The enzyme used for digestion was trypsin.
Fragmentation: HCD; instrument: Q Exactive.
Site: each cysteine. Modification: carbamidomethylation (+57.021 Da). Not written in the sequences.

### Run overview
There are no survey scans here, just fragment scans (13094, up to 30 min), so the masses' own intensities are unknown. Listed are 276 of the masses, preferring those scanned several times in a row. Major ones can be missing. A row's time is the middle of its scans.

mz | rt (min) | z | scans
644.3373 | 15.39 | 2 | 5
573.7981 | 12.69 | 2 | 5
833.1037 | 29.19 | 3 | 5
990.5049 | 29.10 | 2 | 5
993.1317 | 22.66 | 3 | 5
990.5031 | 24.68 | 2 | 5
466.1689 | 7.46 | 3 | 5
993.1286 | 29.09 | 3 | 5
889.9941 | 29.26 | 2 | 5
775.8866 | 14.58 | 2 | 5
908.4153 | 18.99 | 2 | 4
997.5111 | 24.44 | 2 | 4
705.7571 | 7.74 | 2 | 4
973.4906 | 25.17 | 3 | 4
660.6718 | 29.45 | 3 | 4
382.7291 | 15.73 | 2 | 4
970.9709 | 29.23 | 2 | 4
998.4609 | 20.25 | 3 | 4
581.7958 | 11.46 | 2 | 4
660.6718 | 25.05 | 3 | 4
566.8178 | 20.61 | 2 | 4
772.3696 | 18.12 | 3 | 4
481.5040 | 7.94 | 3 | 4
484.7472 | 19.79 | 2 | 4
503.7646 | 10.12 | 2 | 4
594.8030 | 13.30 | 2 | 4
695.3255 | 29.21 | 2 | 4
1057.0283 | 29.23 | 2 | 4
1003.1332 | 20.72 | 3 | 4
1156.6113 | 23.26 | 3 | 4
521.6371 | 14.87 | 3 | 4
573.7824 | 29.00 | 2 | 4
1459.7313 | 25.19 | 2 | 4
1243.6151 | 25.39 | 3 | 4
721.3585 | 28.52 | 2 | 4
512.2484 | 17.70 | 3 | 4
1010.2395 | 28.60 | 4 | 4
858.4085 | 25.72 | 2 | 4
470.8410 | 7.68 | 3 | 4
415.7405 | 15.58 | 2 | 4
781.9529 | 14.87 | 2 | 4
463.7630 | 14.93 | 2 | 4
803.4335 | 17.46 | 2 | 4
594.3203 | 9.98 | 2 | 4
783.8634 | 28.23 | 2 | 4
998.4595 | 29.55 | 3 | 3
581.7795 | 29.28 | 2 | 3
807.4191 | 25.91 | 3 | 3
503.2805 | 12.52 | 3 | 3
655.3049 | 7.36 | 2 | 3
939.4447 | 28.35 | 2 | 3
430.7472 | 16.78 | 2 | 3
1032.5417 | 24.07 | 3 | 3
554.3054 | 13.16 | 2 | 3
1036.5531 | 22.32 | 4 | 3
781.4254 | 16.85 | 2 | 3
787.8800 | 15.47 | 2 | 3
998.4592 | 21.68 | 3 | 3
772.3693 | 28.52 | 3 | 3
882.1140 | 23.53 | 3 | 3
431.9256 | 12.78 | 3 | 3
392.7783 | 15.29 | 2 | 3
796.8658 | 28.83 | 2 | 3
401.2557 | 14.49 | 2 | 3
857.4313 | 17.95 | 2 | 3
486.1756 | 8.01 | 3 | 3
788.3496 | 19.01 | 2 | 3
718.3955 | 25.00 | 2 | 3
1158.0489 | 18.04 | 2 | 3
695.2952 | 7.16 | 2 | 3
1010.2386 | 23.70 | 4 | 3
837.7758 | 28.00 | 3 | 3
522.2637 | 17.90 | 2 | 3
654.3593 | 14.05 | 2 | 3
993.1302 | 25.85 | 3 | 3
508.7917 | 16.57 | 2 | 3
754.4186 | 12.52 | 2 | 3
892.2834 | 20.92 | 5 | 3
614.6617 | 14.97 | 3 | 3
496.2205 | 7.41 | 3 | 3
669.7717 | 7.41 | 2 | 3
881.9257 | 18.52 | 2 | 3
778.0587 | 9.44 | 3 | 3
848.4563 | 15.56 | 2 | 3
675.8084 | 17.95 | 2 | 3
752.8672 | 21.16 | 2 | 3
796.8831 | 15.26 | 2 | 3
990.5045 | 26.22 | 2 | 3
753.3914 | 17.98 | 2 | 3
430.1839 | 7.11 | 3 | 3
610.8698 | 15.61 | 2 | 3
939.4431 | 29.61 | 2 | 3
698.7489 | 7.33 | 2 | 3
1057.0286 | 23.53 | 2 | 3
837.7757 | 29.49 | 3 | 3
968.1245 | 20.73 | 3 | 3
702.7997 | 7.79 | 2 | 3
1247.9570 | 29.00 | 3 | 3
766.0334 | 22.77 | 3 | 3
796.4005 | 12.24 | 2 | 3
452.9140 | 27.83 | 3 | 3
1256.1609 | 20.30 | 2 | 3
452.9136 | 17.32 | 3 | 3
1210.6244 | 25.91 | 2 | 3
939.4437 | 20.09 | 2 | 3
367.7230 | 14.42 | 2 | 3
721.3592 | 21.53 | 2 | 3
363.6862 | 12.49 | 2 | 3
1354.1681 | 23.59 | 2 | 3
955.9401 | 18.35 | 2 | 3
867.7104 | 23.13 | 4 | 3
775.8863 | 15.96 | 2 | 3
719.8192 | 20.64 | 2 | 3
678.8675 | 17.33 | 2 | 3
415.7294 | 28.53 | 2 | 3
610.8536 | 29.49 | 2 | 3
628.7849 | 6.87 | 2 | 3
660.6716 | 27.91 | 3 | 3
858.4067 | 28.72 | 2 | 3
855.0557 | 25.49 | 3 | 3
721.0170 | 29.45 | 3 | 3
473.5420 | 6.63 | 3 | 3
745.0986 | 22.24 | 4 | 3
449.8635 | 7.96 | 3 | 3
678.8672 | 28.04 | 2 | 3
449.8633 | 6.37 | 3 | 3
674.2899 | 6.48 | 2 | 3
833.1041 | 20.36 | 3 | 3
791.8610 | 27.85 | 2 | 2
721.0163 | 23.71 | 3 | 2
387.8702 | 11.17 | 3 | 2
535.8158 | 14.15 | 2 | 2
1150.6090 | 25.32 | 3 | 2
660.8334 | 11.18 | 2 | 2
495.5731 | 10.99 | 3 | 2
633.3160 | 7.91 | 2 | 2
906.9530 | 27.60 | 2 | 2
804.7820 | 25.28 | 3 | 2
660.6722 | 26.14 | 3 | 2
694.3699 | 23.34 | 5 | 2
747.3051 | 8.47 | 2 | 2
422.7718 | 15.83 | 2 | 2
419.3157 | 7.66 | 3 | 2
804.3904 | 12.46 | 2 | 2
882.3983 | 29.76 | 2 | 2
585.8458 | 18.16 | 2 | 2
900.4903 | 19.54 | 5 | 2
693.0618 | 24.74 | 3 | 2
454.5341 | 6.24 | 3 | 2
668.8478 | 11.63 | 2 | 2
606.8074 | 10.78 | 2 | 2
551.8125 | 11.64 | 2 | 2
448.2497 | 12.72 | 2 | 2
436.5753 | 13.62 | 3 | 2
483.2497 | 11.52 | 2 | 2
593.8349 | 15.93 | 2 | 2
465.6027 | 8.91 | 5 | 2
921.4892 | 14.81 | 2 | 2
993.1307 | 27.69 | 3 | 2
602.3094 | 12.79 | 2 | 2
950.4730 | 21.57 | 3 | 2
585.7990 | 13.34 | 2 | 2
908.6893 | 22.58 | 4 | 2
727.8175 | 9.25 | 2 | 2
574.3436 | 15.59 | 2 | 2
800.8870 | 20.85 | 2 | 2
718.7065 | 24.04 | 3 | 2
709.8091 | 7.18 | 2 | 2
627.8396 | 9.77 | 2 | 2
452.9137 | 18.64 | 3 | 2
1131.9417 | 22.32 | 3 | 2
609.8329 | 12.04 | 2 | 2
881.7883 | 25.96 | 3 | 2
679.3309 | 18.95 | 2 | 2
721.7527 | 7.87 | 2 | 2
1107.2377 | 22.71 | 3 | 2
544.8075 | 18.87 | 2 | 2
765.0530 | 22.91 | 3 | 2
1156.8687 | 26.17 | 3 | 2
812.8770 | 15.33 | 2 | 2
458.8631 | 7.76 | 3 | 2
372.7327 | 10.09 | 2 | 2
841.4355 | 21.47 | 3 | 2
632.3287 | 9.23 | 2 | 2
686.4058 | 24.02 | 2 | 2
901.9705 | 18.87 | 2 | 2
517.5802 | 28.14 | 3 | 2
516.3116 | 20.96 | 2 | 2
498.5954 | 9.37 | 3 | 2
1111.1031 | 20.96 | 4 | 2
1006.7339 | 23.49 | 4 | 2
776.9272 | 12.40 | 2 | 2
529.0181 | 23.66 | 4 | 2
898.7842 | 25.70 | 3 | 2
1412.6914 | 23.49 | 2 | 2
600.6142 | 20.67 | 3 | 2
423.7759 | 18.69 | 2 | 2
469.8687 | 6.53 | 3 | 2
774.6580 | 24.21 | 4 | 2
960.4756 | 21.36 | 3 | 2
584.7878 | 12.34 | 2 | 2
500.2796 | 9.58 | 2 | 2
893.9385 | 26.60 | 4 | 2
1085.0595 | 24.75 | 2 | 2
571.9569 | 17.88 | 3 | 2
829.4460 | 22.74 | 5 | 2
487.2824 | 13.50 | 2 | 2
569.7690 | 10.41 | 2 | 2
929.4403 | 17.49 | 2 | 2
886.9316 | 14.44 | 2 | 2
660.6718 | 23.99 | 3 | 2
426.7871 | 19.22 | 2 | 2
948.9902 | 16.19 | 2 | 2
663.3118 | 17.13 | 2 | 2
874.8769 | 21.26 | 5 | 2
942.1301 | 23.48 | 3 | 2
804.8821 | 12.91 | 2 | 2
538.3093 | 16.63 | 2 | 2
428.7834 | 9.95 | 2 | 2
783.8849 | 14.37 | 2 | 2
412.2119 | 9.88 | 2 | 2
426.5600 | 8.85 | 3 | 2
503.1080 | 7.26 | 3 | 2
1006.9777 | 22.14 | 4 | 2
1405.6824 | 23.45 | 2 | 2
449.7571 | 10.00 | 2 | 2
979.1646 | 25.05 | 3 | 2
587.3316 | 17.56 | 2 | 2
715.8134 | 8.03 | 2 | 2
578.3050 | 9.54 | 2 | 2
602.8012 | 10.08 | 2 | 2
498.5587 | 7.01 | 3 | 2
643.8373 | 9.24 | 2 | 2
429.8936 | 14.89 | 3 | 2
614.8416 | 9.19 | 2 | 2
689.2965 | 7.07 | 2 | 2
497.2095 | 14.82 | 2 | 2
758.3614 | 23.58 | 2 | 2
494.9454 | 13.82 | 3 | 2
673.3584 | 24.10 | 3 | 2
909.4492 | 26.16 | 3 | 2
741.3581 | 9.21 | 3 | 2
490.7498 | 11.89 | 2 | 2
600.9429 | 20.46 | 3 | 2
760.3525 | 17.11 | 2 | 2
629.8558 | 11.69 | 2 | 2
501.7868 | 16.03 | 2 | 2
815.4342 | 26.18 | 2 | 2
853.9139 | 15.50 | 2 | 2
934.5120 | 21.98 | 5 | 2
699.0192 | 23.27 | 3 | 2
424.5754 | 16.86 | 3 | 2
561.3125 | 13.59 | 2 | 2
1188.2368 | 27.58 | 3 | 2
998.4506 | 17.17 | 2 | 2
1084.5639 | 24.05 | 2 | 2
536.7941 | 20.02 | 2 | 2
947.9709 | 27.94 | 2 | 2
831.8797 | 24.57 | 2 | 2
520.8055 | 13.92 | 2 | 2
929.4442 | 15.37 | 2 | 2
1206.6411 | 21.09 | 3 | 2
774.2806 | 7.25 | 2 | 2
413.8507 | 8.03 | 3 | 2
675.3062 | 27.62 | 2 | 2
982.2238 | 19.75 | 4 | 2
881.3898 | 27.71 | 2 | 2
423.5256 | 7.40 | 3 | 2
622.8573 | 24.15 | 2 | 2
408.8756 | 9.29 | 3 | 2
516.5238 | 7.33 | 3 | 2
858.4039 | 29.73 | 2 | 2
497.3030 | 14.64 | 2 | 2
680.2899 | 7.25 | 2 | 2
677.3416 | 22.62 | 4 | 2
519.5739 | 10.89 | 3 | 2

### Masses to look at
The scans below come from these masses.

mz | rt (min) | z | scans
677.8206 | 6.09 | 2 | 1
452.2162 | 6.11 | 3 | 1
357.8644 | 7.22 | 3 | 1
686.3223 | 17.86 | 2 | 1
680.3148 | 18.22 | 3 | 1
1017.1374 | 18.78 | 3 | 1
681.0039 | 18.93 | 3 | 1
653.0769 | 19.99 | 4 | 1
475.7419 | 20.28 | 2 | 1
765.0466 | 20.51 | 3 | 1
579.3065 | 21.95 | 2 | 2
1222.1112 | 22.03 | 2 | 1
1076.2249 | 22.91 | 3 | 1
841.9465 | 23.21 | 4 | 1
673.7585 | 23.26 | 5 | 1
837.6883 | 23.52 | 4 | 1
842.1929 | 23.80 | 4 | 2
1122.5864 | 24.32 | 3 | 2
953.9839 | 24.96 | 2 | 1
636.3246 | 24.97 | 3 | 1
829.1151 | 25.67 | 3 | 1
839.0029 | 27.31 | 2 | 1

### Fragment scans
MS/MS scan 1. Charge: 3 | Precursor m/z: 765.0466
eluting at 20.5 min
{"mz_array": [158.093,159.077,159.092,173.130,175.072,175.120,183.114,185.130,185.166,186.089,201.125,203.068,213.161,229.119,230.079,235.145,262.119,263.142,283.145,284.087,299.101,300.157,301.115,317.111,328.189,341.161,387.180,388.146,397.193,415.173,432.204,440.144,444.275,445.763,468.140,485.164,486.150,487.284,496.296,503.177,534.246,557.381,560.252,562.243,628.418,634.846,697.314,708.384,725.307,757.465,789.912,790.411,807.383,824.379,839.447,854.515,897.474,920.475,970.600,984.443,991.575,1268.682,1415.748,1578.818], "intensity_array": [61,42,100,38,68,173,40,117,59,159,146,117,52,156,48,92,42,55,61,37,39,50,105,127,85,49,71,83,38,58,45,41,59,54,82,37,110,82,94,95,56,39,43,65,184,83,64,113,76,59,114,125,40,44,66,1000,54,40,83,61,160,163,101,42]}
Assignment: SDNADIVYFGGYHPEAGLLVR
Posterior probability: 0.99
Peaks accounted for: 158.093 [y1-NH3] | 175.072 [a2] | 175.120 [y1] | 185.166 [int. IV-CO] | 186.089 [int. NA] | 201.125 [int. DI-CO] | 203.068 [b2] | 213.161 [int. IV] | 229.119 [int. DI] | 230.079 [int. DN] | 235.145 [int. VY-CO] | 262.119 [int. FGG] | 263.142 [int. VY] | 299.101 [b3-H2O] | 300.157 [int. ADI] | 301.115 [int. DNA] | 317.111 [b3] | 328.189 [int. DIV] | 388.146 [b4] | 415.173 [int. GGYH] | 485.164 [b5-H2O] | 486.150 [b5-NH3] | 487.284 [y9-H2O 2+] | 496.296 [y9 2+] | 503.177 [b5] | 557.381 [y5] | 628.418 [y6] | 634.846 [y12 2+] | 697.314 [b7-H2O] | 708.384 [y13 2+] | 757.465 [y7] | 789.912 [y14 2+] | 790.411 [y14 2+ isotope] | 839.447 [y15 2+] | 854.515 [y8] | 991.575 [y9] | 1268.682 [y12] | 1415.748 [y13] | 1578.818 [y14]

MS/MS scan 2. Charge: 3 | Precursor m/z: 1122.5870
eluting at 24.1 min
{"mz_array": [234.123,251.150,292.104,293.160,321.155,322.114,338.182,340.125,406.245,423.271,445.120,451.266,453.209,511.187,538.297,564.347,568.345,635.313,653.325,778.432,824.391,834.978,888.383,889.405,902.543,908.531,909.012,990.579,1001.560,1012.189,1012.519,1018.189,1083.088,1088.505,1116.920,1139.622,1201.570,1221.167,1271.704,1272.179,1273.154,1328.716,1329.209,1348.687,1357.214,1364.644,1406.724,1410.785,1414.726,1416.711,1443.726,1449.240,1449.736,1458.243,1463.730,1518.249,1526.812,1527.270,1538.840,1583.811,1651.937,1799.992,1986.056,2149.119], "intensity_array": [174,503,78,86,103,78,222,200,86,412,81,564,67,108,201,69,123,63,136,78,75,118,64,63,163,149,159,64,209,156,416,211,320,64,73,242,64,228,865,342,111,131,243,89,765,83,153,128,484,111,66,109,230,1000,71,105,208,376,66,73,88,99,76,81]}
Assignment: SLLHSN(deam)GNTYLYWFLQRPGQSPQLLIYR
Posterior probability: 0.99
Peaks accounted for: 251.150 [int. LH] | 321.155 [y2-NH3] | 322.114 [int. HSN(deam)-H2O] | 338.182 [y2] | 340.125 [int. HSN(deam)] | 423.271 [a4] | 451.266 [b4] | 453.209 [int. LHSN(deam)] | 538.297 [b5] | 564.347 [y4] | 635.313 [b6-H2O] | 653.325 [b6] | 778.432 [y13 2+] | 824.391 [b8] | 834.978 [y14 2+] | 902.543 [y7] | 908.531 [y15 2+] | 1001.560 [y16 2+] | 1018.189 [y25 3+] | 1083.088 [y17 2+] | 1088.505 [b10] | 1116.920 [p-NH3 3+] | 1139.622 [y18 2+] | 1201.570 [b11] | 1221.167 [y19 2+] | 1271.704 [y11] | 1328.716 [y21 2+] | 1329.209 [y21 2+ isotope] | 1348.687 [y22-NH3 2+] | 1357.214 [y22 2+] | 1364.644 [b12] | 1410.785 [y12-NH3] | 1414.726 [y23 2+] | 1449.240 [b25-H2O 2+] | 1449.736 [b25-NH3 2+] | 1458.243 [b25 2+] | 1518.249 [y25-NH3 2+] | 1538.840 [y13-NH3] | 1651.937 [y14-NH3]

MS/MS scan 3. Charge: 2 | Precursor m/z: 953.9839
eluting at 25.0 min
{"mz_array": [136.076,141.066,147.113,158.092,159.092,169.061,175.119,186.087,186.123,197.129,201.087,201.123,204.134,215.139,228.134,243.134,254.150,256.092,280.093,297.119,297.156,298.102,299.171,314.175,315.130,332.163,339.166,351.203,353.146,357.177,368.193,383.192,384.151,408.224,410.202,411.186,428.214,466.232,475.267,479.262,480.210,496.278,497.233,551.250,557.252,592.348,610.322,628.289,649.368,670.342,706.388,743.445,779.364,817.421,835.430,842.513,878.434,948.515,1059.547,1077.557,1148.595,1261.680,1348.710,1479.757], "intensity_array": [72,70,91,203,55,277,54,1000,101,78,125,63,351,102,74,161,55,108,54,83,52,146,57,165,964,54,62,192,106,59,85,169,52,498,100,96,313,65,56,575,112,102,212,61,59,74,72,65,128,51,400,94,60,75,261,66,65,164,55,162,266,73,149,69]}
Assignment: NAELMSLAEIEGGIAGFGK
Posterior probability: 0.99
Peaks accounted for: 147.113 [y1] | 158.092 [a2] | 169.061 [b2-NH3] | 186.087 [b2] | 186.123 [y2-H2O] | 201.087 [int. AE] | 201.123 [int. SL] | 204.134 [y2] | 215.139 [int. EL-CO] | 228.134 [int. GGI] | 243.134 [int. EL] | 297.119 [b3-H2O] | 298.102 [b3-NH3] | 299.171 [int. GGIA] | 315.130 [b3] | 332.163 [int. LMS] | 351.203 [y3] | 357.177 [int. IEGG] | 408.224 [y4] | 410.202 [b4-H2O] | 411.186 [b4-NH3] | 428.214 [b4] | 479.262 [y5] | 592.348 [y6] | 649.368 [y7] | 706.388 [y8] | 817.421 [y9-H2O] | 835.430 [y9] | 948.515 [y10] | 1059.547 [y11-H2O] | 1077.557 [y11] | 1148.595 [y12] | 1261.680 [y13] | 1348.710 [y14] | 1479.757 [y15]

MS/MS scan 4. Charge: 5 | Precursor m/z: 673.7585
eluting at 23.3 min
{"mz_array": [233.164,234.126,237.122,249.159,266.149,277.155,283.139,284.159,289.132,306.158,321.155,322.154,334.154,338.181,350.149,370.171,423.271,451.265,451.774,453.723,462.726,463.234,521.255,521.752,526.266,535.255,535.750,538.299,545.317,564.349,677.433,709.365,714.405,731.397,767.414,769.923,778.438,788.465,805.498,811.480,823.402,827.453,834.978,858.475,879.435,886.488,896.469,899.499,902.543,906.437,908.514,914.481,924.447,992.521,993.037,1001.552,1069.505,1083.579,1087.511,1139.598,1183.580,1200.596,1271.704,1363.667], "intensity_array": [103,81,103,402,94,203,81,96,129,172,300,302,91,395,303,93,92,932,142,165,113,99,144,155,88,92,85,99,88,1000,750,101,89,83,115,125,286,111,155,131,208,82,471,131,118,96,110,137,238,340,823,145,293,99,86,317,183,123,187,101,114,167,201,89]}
Compared with scan 2, this peptide measures about 0.98 Da lighter. Shared peaks include scan 2's y2, y4, y7, y11, y13 2+, y14 2+, y15 2+ and y16 2+. Shifted by that mass: scan 2's b8 to 823.402, b10 to 1087.511, b11 to 1200.596, b12 to 1363.667.
Assignment: SLLHSNGNTYLYWFLQRPGQSPQLLIYR
Posterior probability: 0.99
Peaks accounted for: 249.159 [int. YL-CO] | 277.155 [int. YL] | 283.139 [int. PGQ] | 306.158 [int. WF-CO] | 321.155 [y2-NH3] | 322.154 [int. YW-CO] | 334.154 [int. WF] | 338.181 [y2] | 350.149 [int. YW] | 370.171 [int. PGQS] | 423.271 [a4] | 451.265 [b4] | 451.774 [y7 2+] | 453.723 [b9-H2O 2+] | 462.726 [b9 2+] | 463.234 [int. LYW] | 535.255 [b10-H2O 2+] | 535.750 [b10-NH3 2+] | 538.299 [b5] | 545.317 [int. FLQR] | 564.349 [y4] | 677.433 [y5] | 709.365 [b7] | 714.405 [y12 2+] | 769.923 [y13-NH3 2+] | 778.438 [y13 2+] | 788.465 [y6-NH3] | 805.498 [y6] | 823.402 [b8] | 834.978 [y14 2+] | 899.499 [y15-H2O 2+] | 902.543 [y7] | 906.437 [b9-H2O] | 908.514 [y15 2+] | 924.447 [b9] | 993.037 [y16-NH3 2+] | 1001.552 [y16 2+] | 1069.505 [b10-H2O] | 1087.511 [b10] | 1183.580 [b11-NH3] | 1200.596 [b11] | 1271.704 [y11] | 1363.667 [b12]

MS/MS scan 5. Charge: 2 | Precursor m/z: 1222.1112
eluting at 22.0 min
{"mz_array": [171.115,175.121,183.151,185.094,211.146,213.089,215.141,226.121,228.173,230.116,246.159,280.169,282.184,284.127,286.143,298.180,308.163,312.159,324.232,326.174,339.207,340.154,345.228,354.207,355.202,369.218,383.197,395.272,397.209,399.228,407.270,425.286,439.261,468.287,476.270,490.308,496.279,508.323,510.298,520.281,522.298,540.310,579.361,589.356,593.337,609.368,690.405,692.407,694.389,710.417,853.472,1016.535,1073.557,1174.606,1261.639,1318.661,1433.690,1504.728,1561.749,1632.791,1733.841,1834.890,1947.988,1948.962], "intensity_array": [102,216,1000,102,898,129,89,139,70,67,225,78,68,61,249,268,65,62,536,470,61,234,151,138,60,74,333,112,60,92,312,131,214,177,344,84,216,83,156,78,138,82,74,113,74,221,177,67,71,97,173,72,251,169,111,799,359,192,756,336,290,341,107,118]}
Assignment: AVDPILTTAGADGSTGYYTIMVAR
Posterior probability: 0.99
Peaks accounted for: 171.115 [b2] | 175.121 [y1] | 183.151 [int. PI-CO] | 185.094 [int. DP-CO] | 211.146 [int. PI] | 213.089 [int. DP] | 215.141 [int. LT] | 230.116 [int. TAG] | 246.159 [y2] | 286.143 [b3] | 312.159 [int. VDP] | 324.232 [int. PIL] | 326.174 [int. DPI] | 345.228 [y3] | 355.202 [a4] | 383.197 [b4] | 439.261 [int. DPIL] | 468.287 [a5] | 476.270 [y4] | 496.279 [b5] | 589.356 [y5] | 609.368 [b6] | 690.405 [y6] | 692.407 [b7-H2O] | 710.417 [b7] | 853.472 [y7] | 1016.535 [y8] | 1073.557 [y9] | 1174.606 [y10] | 1261.639 [y11] | 1318.661 [y12] | 1433.690 [y13] | 1504.728 [y14] | 1561.749 [y15] | 1632.791 [y16] | 1733.841 [y17] | 1834.890 [y18] | 1947.988 [y19]

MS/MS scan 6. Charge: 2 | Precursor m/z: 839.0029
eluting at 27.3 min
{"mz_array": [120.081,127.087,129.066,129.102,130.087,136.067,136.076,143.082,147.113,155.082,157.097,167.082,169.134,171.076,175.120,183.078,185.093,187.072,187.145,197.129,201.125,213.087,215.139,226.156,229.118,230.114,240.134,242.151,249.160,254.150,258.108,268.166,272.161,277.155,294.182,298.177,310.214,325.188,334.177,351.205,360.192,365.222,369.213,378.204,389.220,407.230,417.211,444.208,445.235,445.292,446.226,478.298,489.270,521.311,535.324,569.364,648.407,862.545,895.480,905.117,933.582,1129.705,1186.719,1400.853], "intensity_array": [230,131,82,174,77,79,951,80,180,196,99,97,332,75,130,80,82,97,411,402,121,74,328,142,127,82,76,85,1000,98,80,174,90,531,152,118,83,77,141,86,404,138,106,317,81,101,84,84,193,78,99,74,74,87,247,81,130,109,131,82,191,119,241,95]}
Assignment: YITLGPVATLLGLAFK
Posterior probability: 0.99
Peaks accounted for: 120.081 [Imm-F] | 127.087 [int. GP-CO] | 129.102 [y1-H2O] | 130.087 [y1-NH3] | 136.076 [Imm-Y] | 147.113 [y1] | 155.082 [int. GP] | 169.134 [int. PV-CO] | 187.145 [int. IT-CO] | 197.129 [int. PV] | 215.139 [int. IT] | 242.151 [int. GLA] | 249.160 [a2] | 254.150 [int. GPV] | 268.166 [int. LGP] | 272.161 [int. TLG] | 277.155 [b2] | 294.182 [y2] | 325.188 [int. GPVA] | 360.192 [b3-H2O] | 365.222 [y3] | 369.213 [int. TLGP] | 378.204 [b3] | 389.220 [int. GLAF] | 478.298 [y4] | 535.324 [y5] | 648.407 [y6] | 862.545 [y8] | 933.582 [y9] | 1129.705 [y11] | 1186.719 [y12] | 1400.853 [y14]

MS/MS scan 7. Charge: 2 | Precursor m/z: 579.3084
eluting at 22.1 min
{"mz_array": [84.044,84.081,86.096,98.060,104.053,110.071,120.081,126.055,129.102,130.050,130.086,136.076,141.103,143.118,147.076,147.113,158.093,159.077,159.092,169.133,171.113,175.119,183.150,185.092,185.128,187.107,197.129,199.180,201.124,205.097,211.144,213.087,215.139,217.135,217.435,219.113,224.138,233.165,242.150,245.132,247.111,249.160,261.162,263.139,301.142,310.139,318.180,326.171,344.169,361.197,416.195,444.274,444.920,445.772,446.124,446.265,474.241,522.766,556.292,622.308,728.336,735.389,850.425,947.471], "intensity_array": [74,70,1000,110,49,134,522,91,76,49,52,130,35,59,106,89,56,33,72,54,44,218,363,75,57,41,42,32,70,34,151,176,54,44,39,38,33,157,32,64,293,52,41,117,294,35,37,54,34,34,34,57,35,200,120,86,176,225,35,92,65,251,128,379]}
Assignment: LPPDLFNWR
Posterior probability: 0.99
Peaks accounted for: 86.096 [Imm-L/I] | 120.081 [Imm-F] | 158.093 [y1-NH3] | 159.092 [Imm-W] | 175.119 [y1] | 183.150 [a2] | 185.092 [int. PD-CO] | 211.144 [b2] | 213.087 [int. PD] | 233.165 [int. LF-CO] | 261.162 [int. LF] | 310.139 [int. PPD] | 326.171 [int. PDL] | 344.169 [y2-NH3] | 361.197 [y2] | 474.241 [y7 2+] | 522.766 [y8 2+] | 622.308 [y4] | 735.389 [y5] | 850.425 [y6] | 947.471 [y7]

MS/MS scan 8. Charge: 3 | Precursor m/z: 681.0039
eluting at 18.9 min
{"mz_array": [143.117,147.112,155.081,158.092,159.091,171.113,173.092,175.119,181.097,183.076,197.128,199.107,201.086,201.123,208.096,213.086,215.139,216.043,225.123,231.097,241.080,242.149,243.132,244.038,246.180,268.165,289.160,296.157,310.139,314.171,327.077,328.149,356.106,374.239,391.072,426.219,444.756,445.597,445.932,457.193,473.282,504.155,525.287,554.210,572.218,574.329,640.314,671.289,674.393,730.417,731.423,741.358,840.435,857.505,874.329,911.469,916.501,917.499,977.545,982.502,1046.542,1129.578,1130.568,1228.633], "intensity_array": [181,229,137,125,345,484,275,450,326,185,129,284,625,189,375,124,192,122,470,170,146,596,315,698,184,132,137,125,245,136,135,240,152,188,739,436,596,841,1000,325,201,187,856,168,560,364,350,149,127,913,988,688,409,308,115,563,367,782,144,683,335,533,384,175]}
Assignment: LQPTEEDVFAAVTDVHNR
Posterior probability: 0.99
Peaks accounted for: 158.092 [y1-NH3] | 175.119 [y1] | 225.123 [b2-NH3] | 242.149 [b2] | 289.160 [y2] | 310.139 [int. PTE-H2O] | 328.149 [int. PTE] | 426.219 [y3] | 457.193 [int. PTEE] | 525.287 [y4] | 572.218 [int. PTEED] | 640.314 [y5] | 671.289 [int. PTEEDV] | 741.358 [y6] | 840.435 [y7] | 911.469 [y8] | 982.502 [y9] | 1129.578 [y10] | 1228.633 [y11]

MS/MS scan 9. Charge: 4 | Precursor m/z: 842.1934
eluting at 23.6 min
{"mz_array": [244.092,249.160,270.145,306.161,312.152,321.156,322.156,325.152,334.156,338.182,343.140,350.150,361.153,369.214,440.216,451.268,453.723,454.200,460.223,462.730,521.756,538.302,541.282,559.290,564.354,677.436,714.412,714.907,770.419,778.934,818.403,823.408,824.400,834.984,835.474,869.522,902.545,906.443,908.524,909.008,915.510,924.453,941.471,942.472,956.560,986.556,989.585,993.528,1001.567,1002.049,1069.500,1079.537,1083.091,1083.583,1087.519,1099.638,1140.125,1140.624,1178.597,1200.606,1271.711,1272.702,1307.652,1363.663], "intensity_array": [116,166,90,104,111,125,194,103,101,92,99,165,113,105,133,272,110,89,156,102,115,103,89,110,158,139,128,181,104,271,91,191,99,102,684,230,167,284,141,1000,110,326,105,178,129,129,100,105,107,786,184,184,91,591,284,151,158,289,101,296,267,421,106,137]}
Assignment: SLLHSNGNTYLYWFLQRPGQ(deam)SPQLLIYR
Posterior probability: 0.50
Other candidates: SLLHSNGNTYLYWFLQ(deam)RPGQSPQLLIYR (prob. 0.45)
Fragments explained for the leading candidate: 306.161 [int. WF-CO] | 321.156 [y2-NH3] | 322.156 [int. YW-CO] | 334.156 [int. WF] | 338.182 [y2] | 350.150 [int. YW] | 440.216 [int. YLY] | 451.268 [b4] | 453.723 [b9-H2O 2+] | 462.730 [b9 2+] | 538.302 [b5] | 564.354 [y4] | 677.436 [y5] | 714.907 [y12 2+] | 770.419 [y13-NH3 2+] | 778.934 [y13 2+] | 823.408 [b8] | 835.474 [y14 2+] | 902.545 [y7] | 906.443 [b9-H2O] | 909.008 [y15 2+] | 924.453 [b9] | 989.585 [y8] | 993.528 [y16-NH3 2+] | 1002.049 [y16 2+] | 1069.500 [b10-H2O] | 1083.583 [y17 2+] | 1087.519 [b10] | 1140.125 [y18 2+] | 1140.624 [y18 2+ isotope] | 1200.606 [b11] | 1272.702 [y11] | 1363.663 [b12]

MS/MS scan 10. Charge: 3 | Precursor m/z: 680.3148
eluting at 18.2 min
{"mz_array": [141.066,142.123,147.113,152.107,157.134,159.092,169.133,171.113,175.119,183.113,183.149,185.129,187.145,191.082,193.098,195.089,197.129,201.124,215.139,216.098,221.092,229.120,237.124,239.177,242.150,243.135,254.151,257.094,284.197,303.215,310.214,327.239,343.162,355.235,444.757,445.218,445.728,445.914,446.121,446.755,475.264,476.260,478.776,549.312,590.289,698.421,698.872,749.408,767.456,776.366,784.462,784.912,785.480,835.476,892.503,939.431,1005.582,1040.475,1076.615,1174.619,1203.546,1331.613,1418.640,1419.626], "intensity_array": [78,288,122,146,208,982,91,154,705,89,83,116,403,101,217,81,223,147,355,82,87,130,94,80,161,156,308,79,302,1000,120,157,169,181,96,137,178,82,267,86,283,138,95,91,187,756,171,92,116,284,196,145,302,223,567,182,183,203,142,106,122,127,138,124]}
Assignment: LTGYWSGAYTYWDGDKR
Posterior probability: 0.99
Peaks accounted for: 159.092 [Imm-W] | 175.119 [y1] | 187.145 [a2] | 193.098 [int. GY-CO] | 197.129 [b2-H2O] | 215.139 [b2] | 216.098 [int. SGA] | 221.092 [int. GY] | 254.151 [b3-H2O] | 303.215 [y2] | 475.264 [y4] | 590.289 [y5] | 776.366 [y6] | 939.431 [y7] | 1040.475 [y8] | 1203.546 [y9] | 1331.613 [y11] | 1418.640 [y12]

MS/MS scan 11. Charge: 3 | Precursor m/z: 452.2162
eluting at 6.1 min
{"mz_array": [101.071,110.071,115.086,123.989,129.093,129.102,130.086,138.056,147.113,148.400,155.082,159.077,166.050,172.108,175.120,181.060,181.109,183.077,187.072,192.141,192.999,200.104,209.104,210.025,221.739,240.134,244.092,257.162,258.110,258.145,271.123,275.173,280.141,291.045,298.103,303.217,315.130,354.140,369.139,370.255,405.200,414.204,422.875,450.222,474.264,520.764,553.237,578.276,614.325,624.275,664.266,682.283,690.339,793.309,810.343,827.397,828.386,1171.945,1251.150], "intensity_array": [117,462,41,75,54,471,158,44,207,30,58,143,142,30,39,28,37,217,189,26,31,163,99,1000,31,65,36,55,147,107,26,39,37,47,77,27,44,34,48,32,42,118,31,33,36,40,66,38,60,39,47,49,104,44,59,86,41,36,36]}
Assignment: AQDAAAHSEQAQK
Posterior probability: 0.99
Peaks accounted for: 101.071 [Imm-Q] | 110.071 [Imm-H] | 129.102 [y1-H2O] | 130.086 [y1-NH3] | 147.113 [y1] | 172.108 [a2] | 183.077 [b2-NH3] | 200.104 [b2] | 257.162 [y2-H2O] | 258.110 [int. DAA] | 258.145 [y2-NH3] | 275.173 [y2] | 280.141 [int. AAH] | 298.103 [b3-NH3] | 315.130 [b3] | 354.140 [int. HSE] | 369.139 [b4-NH3] | 405.200 [y7-H2O 2+] | 414.204 [y7 2+] | 474.264 [y4] | 520.764 [y10 2+] | 578.276 [y11 2+] | 690.339 [y6] | 827.397 [y7]

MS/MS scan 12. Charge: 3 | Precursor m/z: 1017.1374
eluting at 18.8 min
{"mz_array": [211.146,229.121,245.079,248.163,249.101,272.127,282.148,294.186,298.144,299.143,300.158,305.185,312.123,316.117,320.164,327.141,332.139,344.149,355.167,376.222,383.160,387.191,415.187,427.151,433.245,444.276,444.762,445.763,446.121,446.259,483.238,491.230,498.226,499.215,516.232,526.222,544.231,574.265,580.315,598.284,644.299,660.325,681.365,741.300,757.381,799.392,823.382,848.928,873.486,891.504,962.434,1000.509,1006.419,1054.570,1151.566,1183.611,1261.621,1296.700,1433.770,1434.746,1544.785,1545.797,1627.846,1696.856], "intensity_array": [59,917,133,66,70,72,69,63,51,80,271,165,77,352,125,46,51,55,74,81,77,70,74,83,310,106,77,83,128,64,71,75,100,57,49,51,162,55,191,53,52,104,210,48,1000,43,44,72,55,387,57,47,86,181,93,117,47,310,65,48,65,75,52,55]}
Assignment: VEAEDVGVYYCMQQREYPYTFGGGTK at M+2
Posterior probability: 0.60
Other candidates: VEAEDVGVYYCMQ(deam)QREYPYTFGGGTK at M+1 (prob. 0.15); VEAEDVGVYYCMQQ(deam)REYPYTFGGGTK at M+1 (prob. 0.10); other (prob. 0.15)
Fragments explained for the leading candidate: 229.121 [b2] | 248.163 [y2] | 272.127 [int. DVG] | 282.148 [b3-H2O] | 300.158 [b3] | 305.185 [y3] | 316.117 [int. AED] | 320.164 [int. GVY] | 344.149 [int. EDV] | 415.187 [int. AEDV] | 516.232 [a5] | 526.222 [b5-H2O] | 544.231 [b5] | 799.392 [b8]

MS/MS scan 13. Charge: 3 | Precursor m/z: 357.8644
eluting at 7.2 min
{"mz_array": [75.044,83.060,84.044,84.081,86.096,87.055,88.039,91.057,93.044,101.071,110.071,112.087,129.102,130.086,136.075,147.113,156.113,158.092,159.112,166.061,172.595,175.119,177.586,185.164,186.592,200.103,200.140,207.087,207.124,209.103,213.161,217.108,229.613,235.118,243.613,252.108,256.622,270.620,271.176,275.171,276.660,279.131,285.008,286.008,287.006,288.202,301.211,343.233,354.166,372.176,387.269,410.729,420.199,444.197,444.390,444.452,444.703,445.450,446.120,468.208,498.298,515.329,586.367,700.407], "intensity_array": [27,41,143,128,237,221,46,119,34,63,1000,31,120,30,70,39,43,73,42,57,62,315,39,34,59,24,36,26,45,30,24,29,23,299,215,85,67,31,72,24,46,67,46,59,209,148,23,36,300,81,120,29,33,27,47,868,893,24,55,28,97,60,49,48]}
Assignment: HPHNAQVLR
Posterior probability: 0.99
Peaks accounted for: 84.044 [Imm-Q-NH3] | 86.096 [Imm-L/I] | 87.055 [Imm-N] | 101.071 [Imm-Q] | 110.071 [Imm-H] | 112.087 [Imm-R-NH3] | 158.092 [y1-NH3] | 175.119 [y1] | 177.586 [b3-H2O 2+] | 185.164 [int. VL-CO] | 186.592 [b3 2+] | 200.103 [int. AQ] | 207.124 [a2] | 213.161 [int. VL] | 217.108 [b2-H2O] | 235.118 [b2] | 243.613 [b4 2+] | 252.108 [int. HN] | 270.620 [b5-NH3 2+] | 271.176 [y2-NH3] | 279.131 [b5 2+] | 288.202 [y2] | 354.166 [b3-H2O] | 372.176 [b3] | 387.269 [y3] | 410.729 [y7-NH3 2+] | 420.199 [int. PHNA] | 468.208 [b4-H2O] | 498.298 [y4-NH3] | 515.329 [y4] | 586.367 [y5] | 700.407 [y6]

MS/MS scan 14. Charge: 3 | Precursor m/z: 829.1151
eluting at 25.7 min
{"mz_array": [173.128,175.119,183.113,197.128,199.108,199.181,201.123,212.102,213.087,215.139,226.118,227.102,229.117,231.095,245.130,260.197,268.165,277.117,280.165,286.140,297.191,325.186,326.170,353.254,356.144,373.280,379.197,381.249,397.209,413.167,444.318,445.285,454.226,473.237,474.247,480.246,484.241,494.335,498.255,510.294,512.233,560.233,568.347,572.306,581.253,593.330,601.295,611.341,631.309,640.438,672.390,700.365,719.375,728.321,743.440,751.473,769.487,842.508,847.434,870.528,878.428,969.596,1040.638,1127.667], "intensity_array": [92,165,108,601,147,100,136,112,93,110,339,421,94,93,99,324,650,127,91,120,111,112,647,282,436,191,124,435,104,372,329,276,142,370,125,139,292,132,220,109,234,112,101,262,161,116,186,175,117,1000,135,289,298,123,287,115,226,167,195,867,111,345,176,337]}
Assignment: GAPVEFVFPEEGVSAVTEPVAIIK
Posterior probability: 0.99
Peaks accounted for: 226.118 [b3] | 260.197 [y2] | 268.165 [int. APV] | 286.140 [int. EGV] | 297.191 [a4] | 325.186 [b4] | 326.170 [int. PVE] | 356.144 [int. PEE] | 373.280 [y3] | 381.249 [int. PVAI] | 397.209 [int. APVE] | 413.167 [int. PEEG] | 444.318 [y4] | 454.226 [b5] | 473.237 [int. PVEF] | 494.335 [int. PVAII] | 512.233 [int. PEEGV] | 572.306 [int. PVEFV] | 601.295 [b6] | 640.438 [y6] | 700.365 [b7] | 719.375 [int. PVEFVF] | 751.473 [y7-H2O] | 769.487 [y7] | 847.434 [b8] | 870.528 [y8] | 969.596 [y9] | 1040.638 [y10] | 1127.667 [y11]

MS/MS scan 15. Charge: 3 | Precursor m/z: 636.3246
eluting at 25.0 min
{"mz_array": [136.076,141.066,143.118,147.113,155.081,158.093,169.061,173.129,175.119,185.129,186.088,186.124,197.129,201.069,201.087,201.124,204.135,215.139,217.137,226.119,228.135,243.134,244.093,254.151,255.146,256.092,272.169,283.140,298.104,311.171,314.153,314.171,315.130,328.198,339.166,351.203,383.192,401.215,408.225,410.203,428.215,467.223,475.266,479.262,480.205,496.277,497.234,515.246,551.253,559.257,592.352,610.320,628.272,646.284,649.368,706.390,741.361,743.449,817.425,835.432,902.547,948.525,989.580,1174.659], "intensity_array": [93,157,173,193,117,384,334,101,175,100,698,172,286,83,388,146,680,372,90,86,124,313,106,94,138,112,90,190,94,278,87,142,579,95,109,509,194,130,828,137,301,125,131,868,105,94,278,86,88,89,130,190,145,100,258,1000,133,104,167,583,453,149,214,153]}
Same neutral mass as scan 3, in a different charge state and at about the same time. The peaks in common include that scan's y3, y4, y5, y6, y7, y8, y9 and y10.
Assignment: NAELMSLAEIEGGIAGFGK
Posterior probability: 0.99
Peaks accounted for: 147.113 [y1] | 158.093 [a2] | 169.061 [b2-NH3] | 173.129 [int. SL-CO] | 185.129 [int. LA] | 186.088 [b2] | 186.124 [y2-H2O] | 201.087 [int. AE] | 201.124 [int. SL] | 204.135 [y2] | 215.139 [int. EL-CO] | 228.135 [int. GGI] | 243.134 [int. EL] | 244.093 [int. EGG] | 298.104 [b3-NH3] | 314.171 [int. AEL] | 315.130 [b3] | 351.203 [y3] | 408.225 [y4] | 410.203 [b4-H2O] | 428.215 [b4] | 479.262 [y5] | 559.257 [b5] | 592.352 [y6] | 628.272 [b6-H2O] | 646.284 [b6] | 649.368 [y7] | 706.390 [y8] | 741.361 [b7-H2O] | 817.425 [y9-H2O] | 835.432 [y9] | 948.525 [y10]

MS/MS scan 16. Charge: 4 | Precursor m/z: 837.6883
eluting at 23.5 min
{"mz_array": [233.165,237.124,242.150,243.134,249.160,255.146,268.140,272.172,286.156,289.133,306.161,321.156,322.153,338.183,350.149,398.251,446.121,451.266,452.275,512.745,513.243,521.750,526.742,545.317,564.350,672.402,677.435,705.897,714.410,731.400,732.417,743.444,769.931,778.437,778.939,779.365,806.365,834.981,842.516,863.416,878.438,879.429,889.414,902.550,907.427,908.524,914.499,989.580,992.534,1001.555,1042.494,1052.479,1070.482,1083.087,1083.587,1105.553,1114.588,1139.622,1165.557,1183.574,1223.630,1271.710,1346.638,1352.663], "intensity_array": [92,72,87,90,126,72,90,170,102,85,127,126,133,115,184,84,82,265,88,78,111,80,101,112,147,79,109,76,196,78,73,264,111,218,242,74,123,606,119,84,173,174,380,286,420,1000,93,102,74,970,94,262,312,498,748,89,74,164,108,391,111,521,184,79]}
Assignment: SLLHSN(-nh3)GNTYLYWFLQRPGQSPQLLIYR
Posterior probability: 0.35
Other candidates: SLLHSNGN(-nh3)TYLYWFLQRPGQSPQLLIYR (prob. 0.35); other (prob. 0.30)
Fragments explained for the leading candidate: 242.150 [int. LQ] | 321.156 [y2-NH3] | 322.153 [int. YW-CO] | 338.183 [y2] | 350.149 [int. YW] | 398.251 [int. LQR] | 451.266 [b4] | 526.742 [b10-H2O 2+] | 545.317 [int. FLQR] | 564.350 [y4] | 677.435 [y5] | 705.897 [y12-NH3 2+] | 714.410 [y12 2+] | 769.931 [y13-NH3 2+] | 778.437 [y13 2+] | 778.939 [y13 2+ isotope] | 834.981 [y14 2+] | 879.429 [a9] | 889.414 [b9-H2O] | 902.550 [y7] | 907.427 [b9] | 908.524 [y15 2+] | 989.580 [y8] | 1001.555 [y16 2+] | 1042.494 [a10] | 1052.479 [b10-H2O] | 1070.482 [b10] | 1083.087 [y17 2+] | 1083.587 [y17 2+ isotope] | 1139.622 [y18 2+] | 1165.557 [b11-H2O] | 1183.574 [b11] | 1271.710 [y11] | 1346.638 [b12]

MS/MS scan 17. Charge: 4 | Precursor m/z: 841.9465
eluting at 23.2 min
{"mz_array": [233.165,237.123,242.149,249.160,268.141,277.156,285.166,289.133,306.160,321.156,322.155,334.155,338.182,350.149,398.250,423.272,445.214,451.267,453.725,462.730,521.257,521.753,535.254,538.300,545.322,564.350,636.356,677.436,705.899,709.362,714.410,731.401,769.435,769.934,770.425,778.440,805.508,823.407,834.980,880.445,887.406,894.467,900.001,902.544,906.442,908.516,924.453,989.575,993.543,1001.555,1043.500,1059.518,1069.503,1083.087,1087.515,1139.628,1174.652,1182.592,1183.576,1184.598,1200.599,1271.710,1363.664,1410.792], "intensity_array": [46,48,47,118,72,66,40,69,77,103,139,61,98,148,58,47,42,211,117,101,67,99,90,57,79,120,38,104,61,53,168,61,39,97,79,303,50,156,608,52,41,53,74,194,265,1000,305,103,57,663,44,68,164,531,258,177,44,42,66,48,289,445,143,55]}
The same neutral mass as scan 4, in a different charge state and at about the same time. The peaks in common include scan 4's y5, y7, y11, y12 2+, y13 2+, y14 2+, y15 2+ and y16 2+.
Assignment: SLLHSNGNTYLYWFLQRPGQSPQLLIYR
Posterior probability: 0.99
Peaks accounted for: 242.149 [int. LQ] | 249.160 [int. YL-CO] | 277.156 [int. YL] | 285.166 [int. QR] | 306.160 [int. WF-CO] | 321.156 [y2-NH3] | 322.155 [int. YW-CO] | 334.155 [int. WF] | 338.182 [y2] | 350.149 [int. YW] | 398.250 [int. LQR] | 423.272 [a4] | 451.267 [b4] | 453.725 [b9-H2O 2+] | 462.730 [b9 2+] | 535.254 [b10-H2O 2+] | 538.300 [b5] | 545.322 [int. FLQR] | 564.350 [y4] | 636.356 [y11 2+] | 677.436 [y5] | 705.899 [y12-NH3 2+] | 709.362 [b7] | 714.410 [y12 2+] | 769.435 [y13-H2O 2+] | 778.440 [y13 2+] | 823.407 [b8] | 834.980 [y14 2+] | 900.001 [y15-NH3 2+] | 902.544 [y7] | 906.442 [b9-H2O] | 908.516 [y15 2+] | 924.453 [b9] | 989.575 [y8] | 1001.555 [y16 2+] | 1059.518 [a10] | 1069.503 [b10-H2O] | 1083.087 [y17 2+] | 1087.515 [b10] | 1139.628 [y18 2+] | 1174.652 [y10] | 1182.592 [b11-H2O] | 1183.576 [b11-NH3] | 1200.599 [b11] | 1271.710 [y11] | 1363.664 [b12] | 1410.792 [y12-NH3]

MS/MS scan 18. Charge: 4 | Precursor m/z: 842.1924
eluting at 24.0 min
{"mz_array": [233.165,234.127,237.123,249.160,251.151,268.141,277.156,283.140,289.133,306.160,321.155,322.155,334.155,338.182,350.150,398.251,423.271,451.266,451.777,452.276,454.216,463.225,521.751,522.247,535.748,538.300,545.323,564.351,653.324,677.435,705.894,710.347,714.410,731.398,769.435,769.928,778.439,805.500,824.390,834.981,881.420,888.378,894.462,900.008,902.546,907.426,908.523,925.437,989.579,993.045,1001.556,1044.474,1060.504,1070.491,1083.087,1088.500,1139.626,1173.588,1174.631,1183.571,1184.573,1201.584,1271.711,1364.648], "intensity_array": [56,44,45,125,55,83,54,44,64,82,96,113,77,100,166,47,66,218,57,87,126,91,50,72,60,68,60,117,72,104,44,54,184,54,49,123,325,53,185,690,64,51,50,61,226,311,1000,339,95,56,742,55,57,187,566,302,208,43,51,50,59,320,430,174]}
The same neutral mass as scan 2, in a different charge state and at about the same time. Recurring here: that scan's y7, y11, y13 2+, y14 2+, y15 2+, y16 2+, y17 2+ and y18 2+.
Assignment: SLLHSN(deam)GNTYLYWFLQRPGQSPQLLIYR
Posterior probability: 0.95
Peaks accounted for: 249.160 [int. YL-CO] | 251.151 [int. LH] | 277.156 [int. YL] | 283.140 [int. PGQ] | 306.160 [int. WF-CO] | 321.155 [y2-NH3] | 322.155 [int. YW-CO] | 334.155 [int. WF] | 338.182 [y2] | 350.150 [int. YW] | 398.251 [int. LQR] | 423.271 [a4] | 451.266 [b4] | 451.777 [y7 2+] | 454.216 [b9-H2O 2+] | 463.225 [b9 2+] | 535.748 [b10-H2O 2+] | 538.300 [b5] | 545.323 [int. FLQR] | 564.351 [y4] | 653.324 [b6] | 677.435 [y5] | 705.894 [y12-NH3 2+] | 710.347 [b7] | 714.410 [y12 2+] | 769.435 [y13-H2O 2+] | 769.928 [y13-NH3 2+] | 778.439 [y13 2+] | 805.500 [y6] | 824.390 [b8] | 834.981 [y14 2+] | 900.008 [y15-NH3 2+] | 902.546 [y7] | 907.426 [b9-H2O] | 908.523 [y15 2+] | 925.437 [b9] | 989.579 [y8] | 993.045 [y16-NH3 2+] | 1001.556 [y16 2+] | 1060.504 [a10] | 1070.491 [b10-H2O] | 1083.087 [y17 2+] | 1088.500 [b10] | 1139.626 [y18 2+] | 1173.588 [a11] | 1183.571 [b11-H2O] | 1184.573 [b11-H2O isotope] | 1201.584 [b11] | 1271.711 [y11] | 1364.648 [b12]

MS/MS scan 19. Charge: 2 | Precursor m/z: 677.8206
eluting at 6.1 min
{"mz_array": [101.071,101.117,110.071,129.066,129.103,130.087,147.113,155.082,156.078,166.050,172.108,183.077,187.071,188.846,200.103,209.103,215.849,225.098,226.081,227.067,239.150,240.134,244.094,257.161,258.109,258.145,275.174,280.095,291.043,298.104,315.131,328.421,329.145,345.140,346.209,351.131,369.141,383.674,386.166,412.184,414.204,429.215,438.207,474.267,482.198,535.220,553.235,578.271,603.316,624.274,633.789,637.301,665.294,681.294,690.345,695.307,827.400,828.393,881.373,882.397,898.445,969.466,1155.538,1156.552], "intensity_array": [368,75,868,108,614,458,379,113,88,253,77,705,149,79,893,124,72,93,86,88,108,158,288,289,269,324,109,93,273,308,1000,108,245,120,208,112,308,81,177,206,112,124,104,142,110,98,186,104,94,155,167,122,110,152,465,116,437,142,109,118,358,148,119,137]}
The same neutral mass as scan 11, at another charge and at about the same time. The peaks in common include scan 11's b3, y1, y2, y4, y6, y7, y7 2+ and y11 2+.
Assignment: AQDAAAHSEQAQK
Posterior probability: 0.99
Peaks accounted for: 101.071 [Imm-Q] | 110.071 [Imm-H] | 129.103 [y1-H2O] | 130.087 [y1-NH3] | 147.113 [y1] | 172.108 [a2] | 183.077 [b2-NH3] | 187.071 [int. DA] | 200.103 [b2] | 209.103 [int. AH] | 225.098 [int. HS] | 244.094 [int. QD] | 257.161 [y2-H2O] | 258.109 [int. EQ] | 258.145 [y2-NH3] | 275.174 [y2] | 298.104 [b3-NH3] | 315.131 [b3] | 329.145 [int. EQA] | 345.140 [int. SEQ] | 346.209 [y3] | 369.141 [b4-NH3] | 386.166 [b4] | 414.204 [y7 2+] | 474.267 [y4] | 482.198 [int. HSEQ] | 578.271 [y11 2+] | 603.316 [y5] | 633.789 [y12-NH3 2+] | 637.301 [a7] | 665.294 [b7] | 690.345 [y6] | 827.400 [y7] | 881.373 [b9] | 898.445 [y8] | 969.466 [y9] | 1155.538 [y11]

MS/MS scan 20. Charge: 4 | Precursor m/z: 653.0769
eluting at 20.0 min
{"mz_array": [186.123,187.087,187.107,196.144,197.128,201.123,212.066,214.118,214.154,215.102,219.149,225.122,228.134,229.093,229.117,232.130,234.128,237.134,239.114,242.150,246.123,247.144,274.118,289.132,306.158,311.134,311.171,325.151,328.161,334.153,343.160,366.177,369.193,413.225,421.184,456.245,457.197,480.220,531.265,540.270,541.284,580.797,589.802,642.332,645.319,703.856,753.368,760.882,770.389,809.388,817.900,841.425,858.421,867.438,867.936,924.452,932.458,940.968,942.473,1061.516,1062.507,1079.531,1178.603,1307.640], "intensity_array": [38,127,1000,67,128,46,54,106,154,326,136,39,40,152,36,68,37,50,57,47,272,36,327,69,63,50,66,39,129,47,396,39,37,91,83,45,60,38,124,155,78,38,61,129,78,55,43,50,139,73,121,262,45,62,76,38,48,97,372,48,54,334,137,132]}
Assignment: DVQISWFVNNVEVHTAQTQTHR
Posterior probability: 0.99
Peaks accounted for: 186.123 [int. VN-CO] | 187.107 [a2] | 201.123 [int. IS] | 214.118 [int. VN] | 214.154 [int. QI-CO] | 215.102 [b2] | 219.149 [int. FV-CO] | 228.134 [int. VQ] | 229.093 [int. NN] | 229.117 [int. VE] | 237.134 [int. VH] | 239.114 [int. HT] | 242.150 [int. QI] | 246.123 [int. SW-CO] | 247.144 [int. FV] | 274.118 [int. SW] | 306.158 [int. WF-CO] | 325.151 [b3-H2O] | 328.161 [int. VNN] | 334.153 [int. WF] | 343.160 [b3] | 366.177 [int. EVH] | 413.225 [y3] | 421.184 [int. SWF] | 456.245 [b4] | 531.265 [y9-H2O 2+] | 540.270 [y9 2+] | 541.284 [y4] | 580.797 [y10-H2O 2+] | 589.802 [y10 2+] | 642.332 [y5] | 645.319 [y11-H2O 2+] | 703.856 [y12 2+] | 753.368 [y6-NH3] | 760.882 [y13 2+] | 770.389 [y6] | 809.388 [y14-NH3 2+] | 817.900 [y14 2+] | 841.425 [y7] | 867.438 [y15 2+] | 867.936 [y15 2+ isotope] | 932.458 [y16-NH3 2+] | 940.968 [y16 2+] | 942.473 [y8] | 1061.516 [y9-H2O] | 1062.507 [y9-NH3] | 1079.531 [y9] | 1178.603 [y10] | 1307.640 [y11]

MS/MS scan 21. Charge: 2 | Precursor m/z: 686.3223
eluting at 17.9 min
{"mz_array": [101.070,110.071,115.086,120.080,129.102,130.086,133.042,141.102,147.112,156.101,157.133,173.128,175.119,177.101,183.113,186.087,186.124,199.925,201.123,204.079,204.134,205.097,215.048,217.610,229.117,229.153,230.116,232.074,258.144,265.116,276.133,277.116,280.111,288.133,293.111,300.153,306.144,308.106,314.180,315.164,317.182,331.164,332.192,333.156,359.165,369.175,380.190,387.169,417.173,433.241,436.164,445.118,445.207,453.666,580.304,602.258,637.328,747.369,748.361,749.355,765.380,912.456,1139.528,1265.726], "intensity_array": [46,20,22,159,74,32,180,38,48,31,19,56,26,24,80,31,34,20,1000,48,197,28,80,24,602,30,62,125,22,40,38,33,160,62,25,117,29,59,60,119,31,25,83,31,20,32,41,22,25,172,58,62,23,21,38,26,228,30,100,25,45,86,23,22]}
Assignment: DLACFQGFTQGK
Posterior probability: 0.99
Peaks accounted for: 101.070 [Imm-Q] | 120.080 [Imm-F] | 129.102 [y1-H2O] | 130.086 [y1-NH3] | 133.042 [Imm-C(cam)] | 147.112 [y1] | 177.101 [int. GF-CO] | 186.087 [int. QG] | 186.124 [y2-H2O] | 201.123 [a2] | 204.079 [int. AC-CO] | 204.134 [y2] | 205.097 [int. GF] | 229.117 [b2] | 232.074 [int. AC] | 276.133 [int. FQ] | 280.111 [int. CF-CO] | 288.133 [int. GFT-H2O] | 300.153 [b3] | 306.144 [int. GFT] | 308.106 [int. CF] | 314.180 [y3-H2O] | 315.164 [y3-NH3] | 332.192 [y3] | 333.156 [int. FQG] | 433.241 [y4] | 436.164 [int. CFQ] | 580.304 [y5] | 637.328 [y6] | 747.369 [y7-H2O] | 748.361 [y7-NH3] | 765.380 [y7] | 912.456 [y8]

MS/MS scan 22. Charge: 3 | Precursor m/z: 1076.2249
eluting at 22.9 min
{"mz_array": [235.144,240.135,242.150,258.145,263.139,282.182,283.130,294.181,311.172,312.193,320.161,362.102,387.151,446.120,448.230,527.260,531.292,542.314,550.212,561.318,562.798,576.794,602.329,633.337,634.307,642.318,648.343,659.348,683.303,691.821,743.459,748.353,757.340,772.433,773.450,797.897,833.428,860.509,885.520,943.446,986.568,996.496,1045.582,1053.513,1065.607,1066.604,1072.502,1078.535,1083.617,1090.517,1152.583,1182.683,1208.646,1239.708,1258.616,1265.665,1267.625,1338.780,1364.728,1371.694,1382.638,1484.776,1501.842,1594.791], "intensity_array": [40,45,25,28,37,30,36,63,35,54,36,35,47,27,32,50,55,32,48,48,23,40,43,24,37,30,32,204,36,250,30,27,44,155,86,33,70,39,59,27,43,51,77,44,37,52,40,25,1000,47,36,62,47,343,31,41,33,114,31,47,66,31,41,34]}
Assignment: VLPAAAHLSGQYGVDDMYVGVPTIIGAGGIER
Posterior probability: 0.99
Peaks accounted for: 235.144 [int. YV-CO] | 240.135 [int. PAA] | 242.150 [int. IGA] | 258.145 [int. LSG] | 263.139 [int. YV] | 282.182 [int. LPA] | 294.181 [int. PTI-H2O] | 311.172 [int. PAAA] | 312.193 [int. PTI] | 320.161 [int. YGV] | 362.102 [int. DDM] | 387.151 [int. GVDD] | 448.230 [int. PAAAH] | 531.292 [y5] | 542.314 [y11 2+] | 561.318 [int. PAAAHL] | 602.329 [y6] | 633.337 [b13 2+] | 642.318 [y7-NH3] | 659.348 [y7] | 772.433 [y8] | 797.897 [b16 2+] | 860.509 [b9] | 885.520 [y9] | 986.568 [y10] | 1045.582 [b11] | 1065.607 [y11-H2O] | 1066.604 [y11-NH3] | 1083.617 [y11] | 1182.683 [y12] | 1208.646 [b12] | 1239.708 [y13] | 1265.665 [b13] | 1338.780 [y14] | 1364.728 [b14] | 1501.842 [y15] | 1594.791 [b16]

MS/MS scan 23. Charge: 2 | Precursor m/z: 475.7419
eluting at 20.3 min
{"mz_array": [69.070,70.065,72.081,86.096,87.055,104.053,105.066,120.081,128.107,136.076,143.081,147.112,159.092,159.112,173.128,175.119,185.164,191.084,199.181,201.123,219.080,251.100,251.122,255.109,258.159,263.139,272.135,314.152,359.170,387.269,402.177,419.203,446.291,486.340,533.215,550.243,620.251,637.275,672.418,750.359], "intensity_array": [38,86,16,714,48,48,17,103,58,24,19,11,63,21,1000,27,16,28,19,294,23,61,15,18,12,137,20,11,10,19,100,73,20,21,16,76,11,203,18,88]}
Assignment: LSLWM(ox)ER
Posterior probability: 0.95
Peaks accounted for: 86.096 [Imm-L/I] | 104.053 [Imm-M] | 159.092 [Imm-W] | 173.128 [a2] | 175.119 [y1] | 201.123 [b2] | 419.203 [y6 2+] | 620.251 [y4-NH3] | 637.275 [y4] | 750.359 [y5]

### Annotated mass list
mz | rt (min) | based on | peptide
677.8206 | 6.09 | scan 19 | AQDAAAHSEQAQK
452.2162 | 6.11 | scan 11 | AQDAAAHSEQAQK
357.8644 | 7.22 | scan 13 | HPHNAQVLR
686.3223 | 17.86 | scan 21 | DLACFQGFTQGK
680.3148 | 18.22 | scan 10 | LTGYWSGAYTYWDGDKR
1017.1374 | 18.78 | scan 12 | VEAEDVGVYYCMQQREYPYTFGGGTK at M+2 (uncertain)
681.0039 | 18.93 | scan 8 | LQPTEEDVFAAVTDVHNR
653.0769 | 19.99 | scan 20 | DVQISWFVNNVEVHTAQTQTHR
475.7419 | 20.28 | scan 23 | LSLWM(ox)ER
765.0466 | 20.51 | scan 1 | SDNADIVYFGGYHPEAGLLVR
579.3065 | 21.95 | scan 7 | LPPDLFNWR
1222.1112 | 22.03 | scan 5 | AVDPILTTAGADGSTGYYTIMVAR
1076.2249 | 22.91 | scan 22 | VLPAAAHLSGQYGVDDMYVGVPTIIGAGGIER
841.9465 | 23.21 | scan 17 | SLLHSNGNTYLYWFLQRPGQSPQLLIYR
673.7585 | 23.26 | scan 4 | SLLHSNGNTYLYWFLQRPGQSPQLLIYR
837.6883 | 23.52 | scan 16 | SLLHSN(-nh3)GNTYLYWFLQRPGQSPQLLIYR (only a guess)
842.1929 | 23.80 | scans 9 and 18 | SLLHSN(deam)GNTYLYWFLQRPGQSPQLLIYR
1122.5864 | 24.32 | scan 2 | SLLHSN(deam)GNTYLYWFLQRPGQSPQLLIYR
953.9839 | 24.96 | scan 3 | NAELMSLAEIEGGIAGFGK
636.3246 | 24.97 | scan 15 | NAELMSLAEIEGGIAGFGK
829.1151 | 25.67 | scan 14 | GAPVEFVFPEEGVSAVTEPVAIIK
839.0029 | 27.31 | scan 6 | YITLGPVATLLGLAFK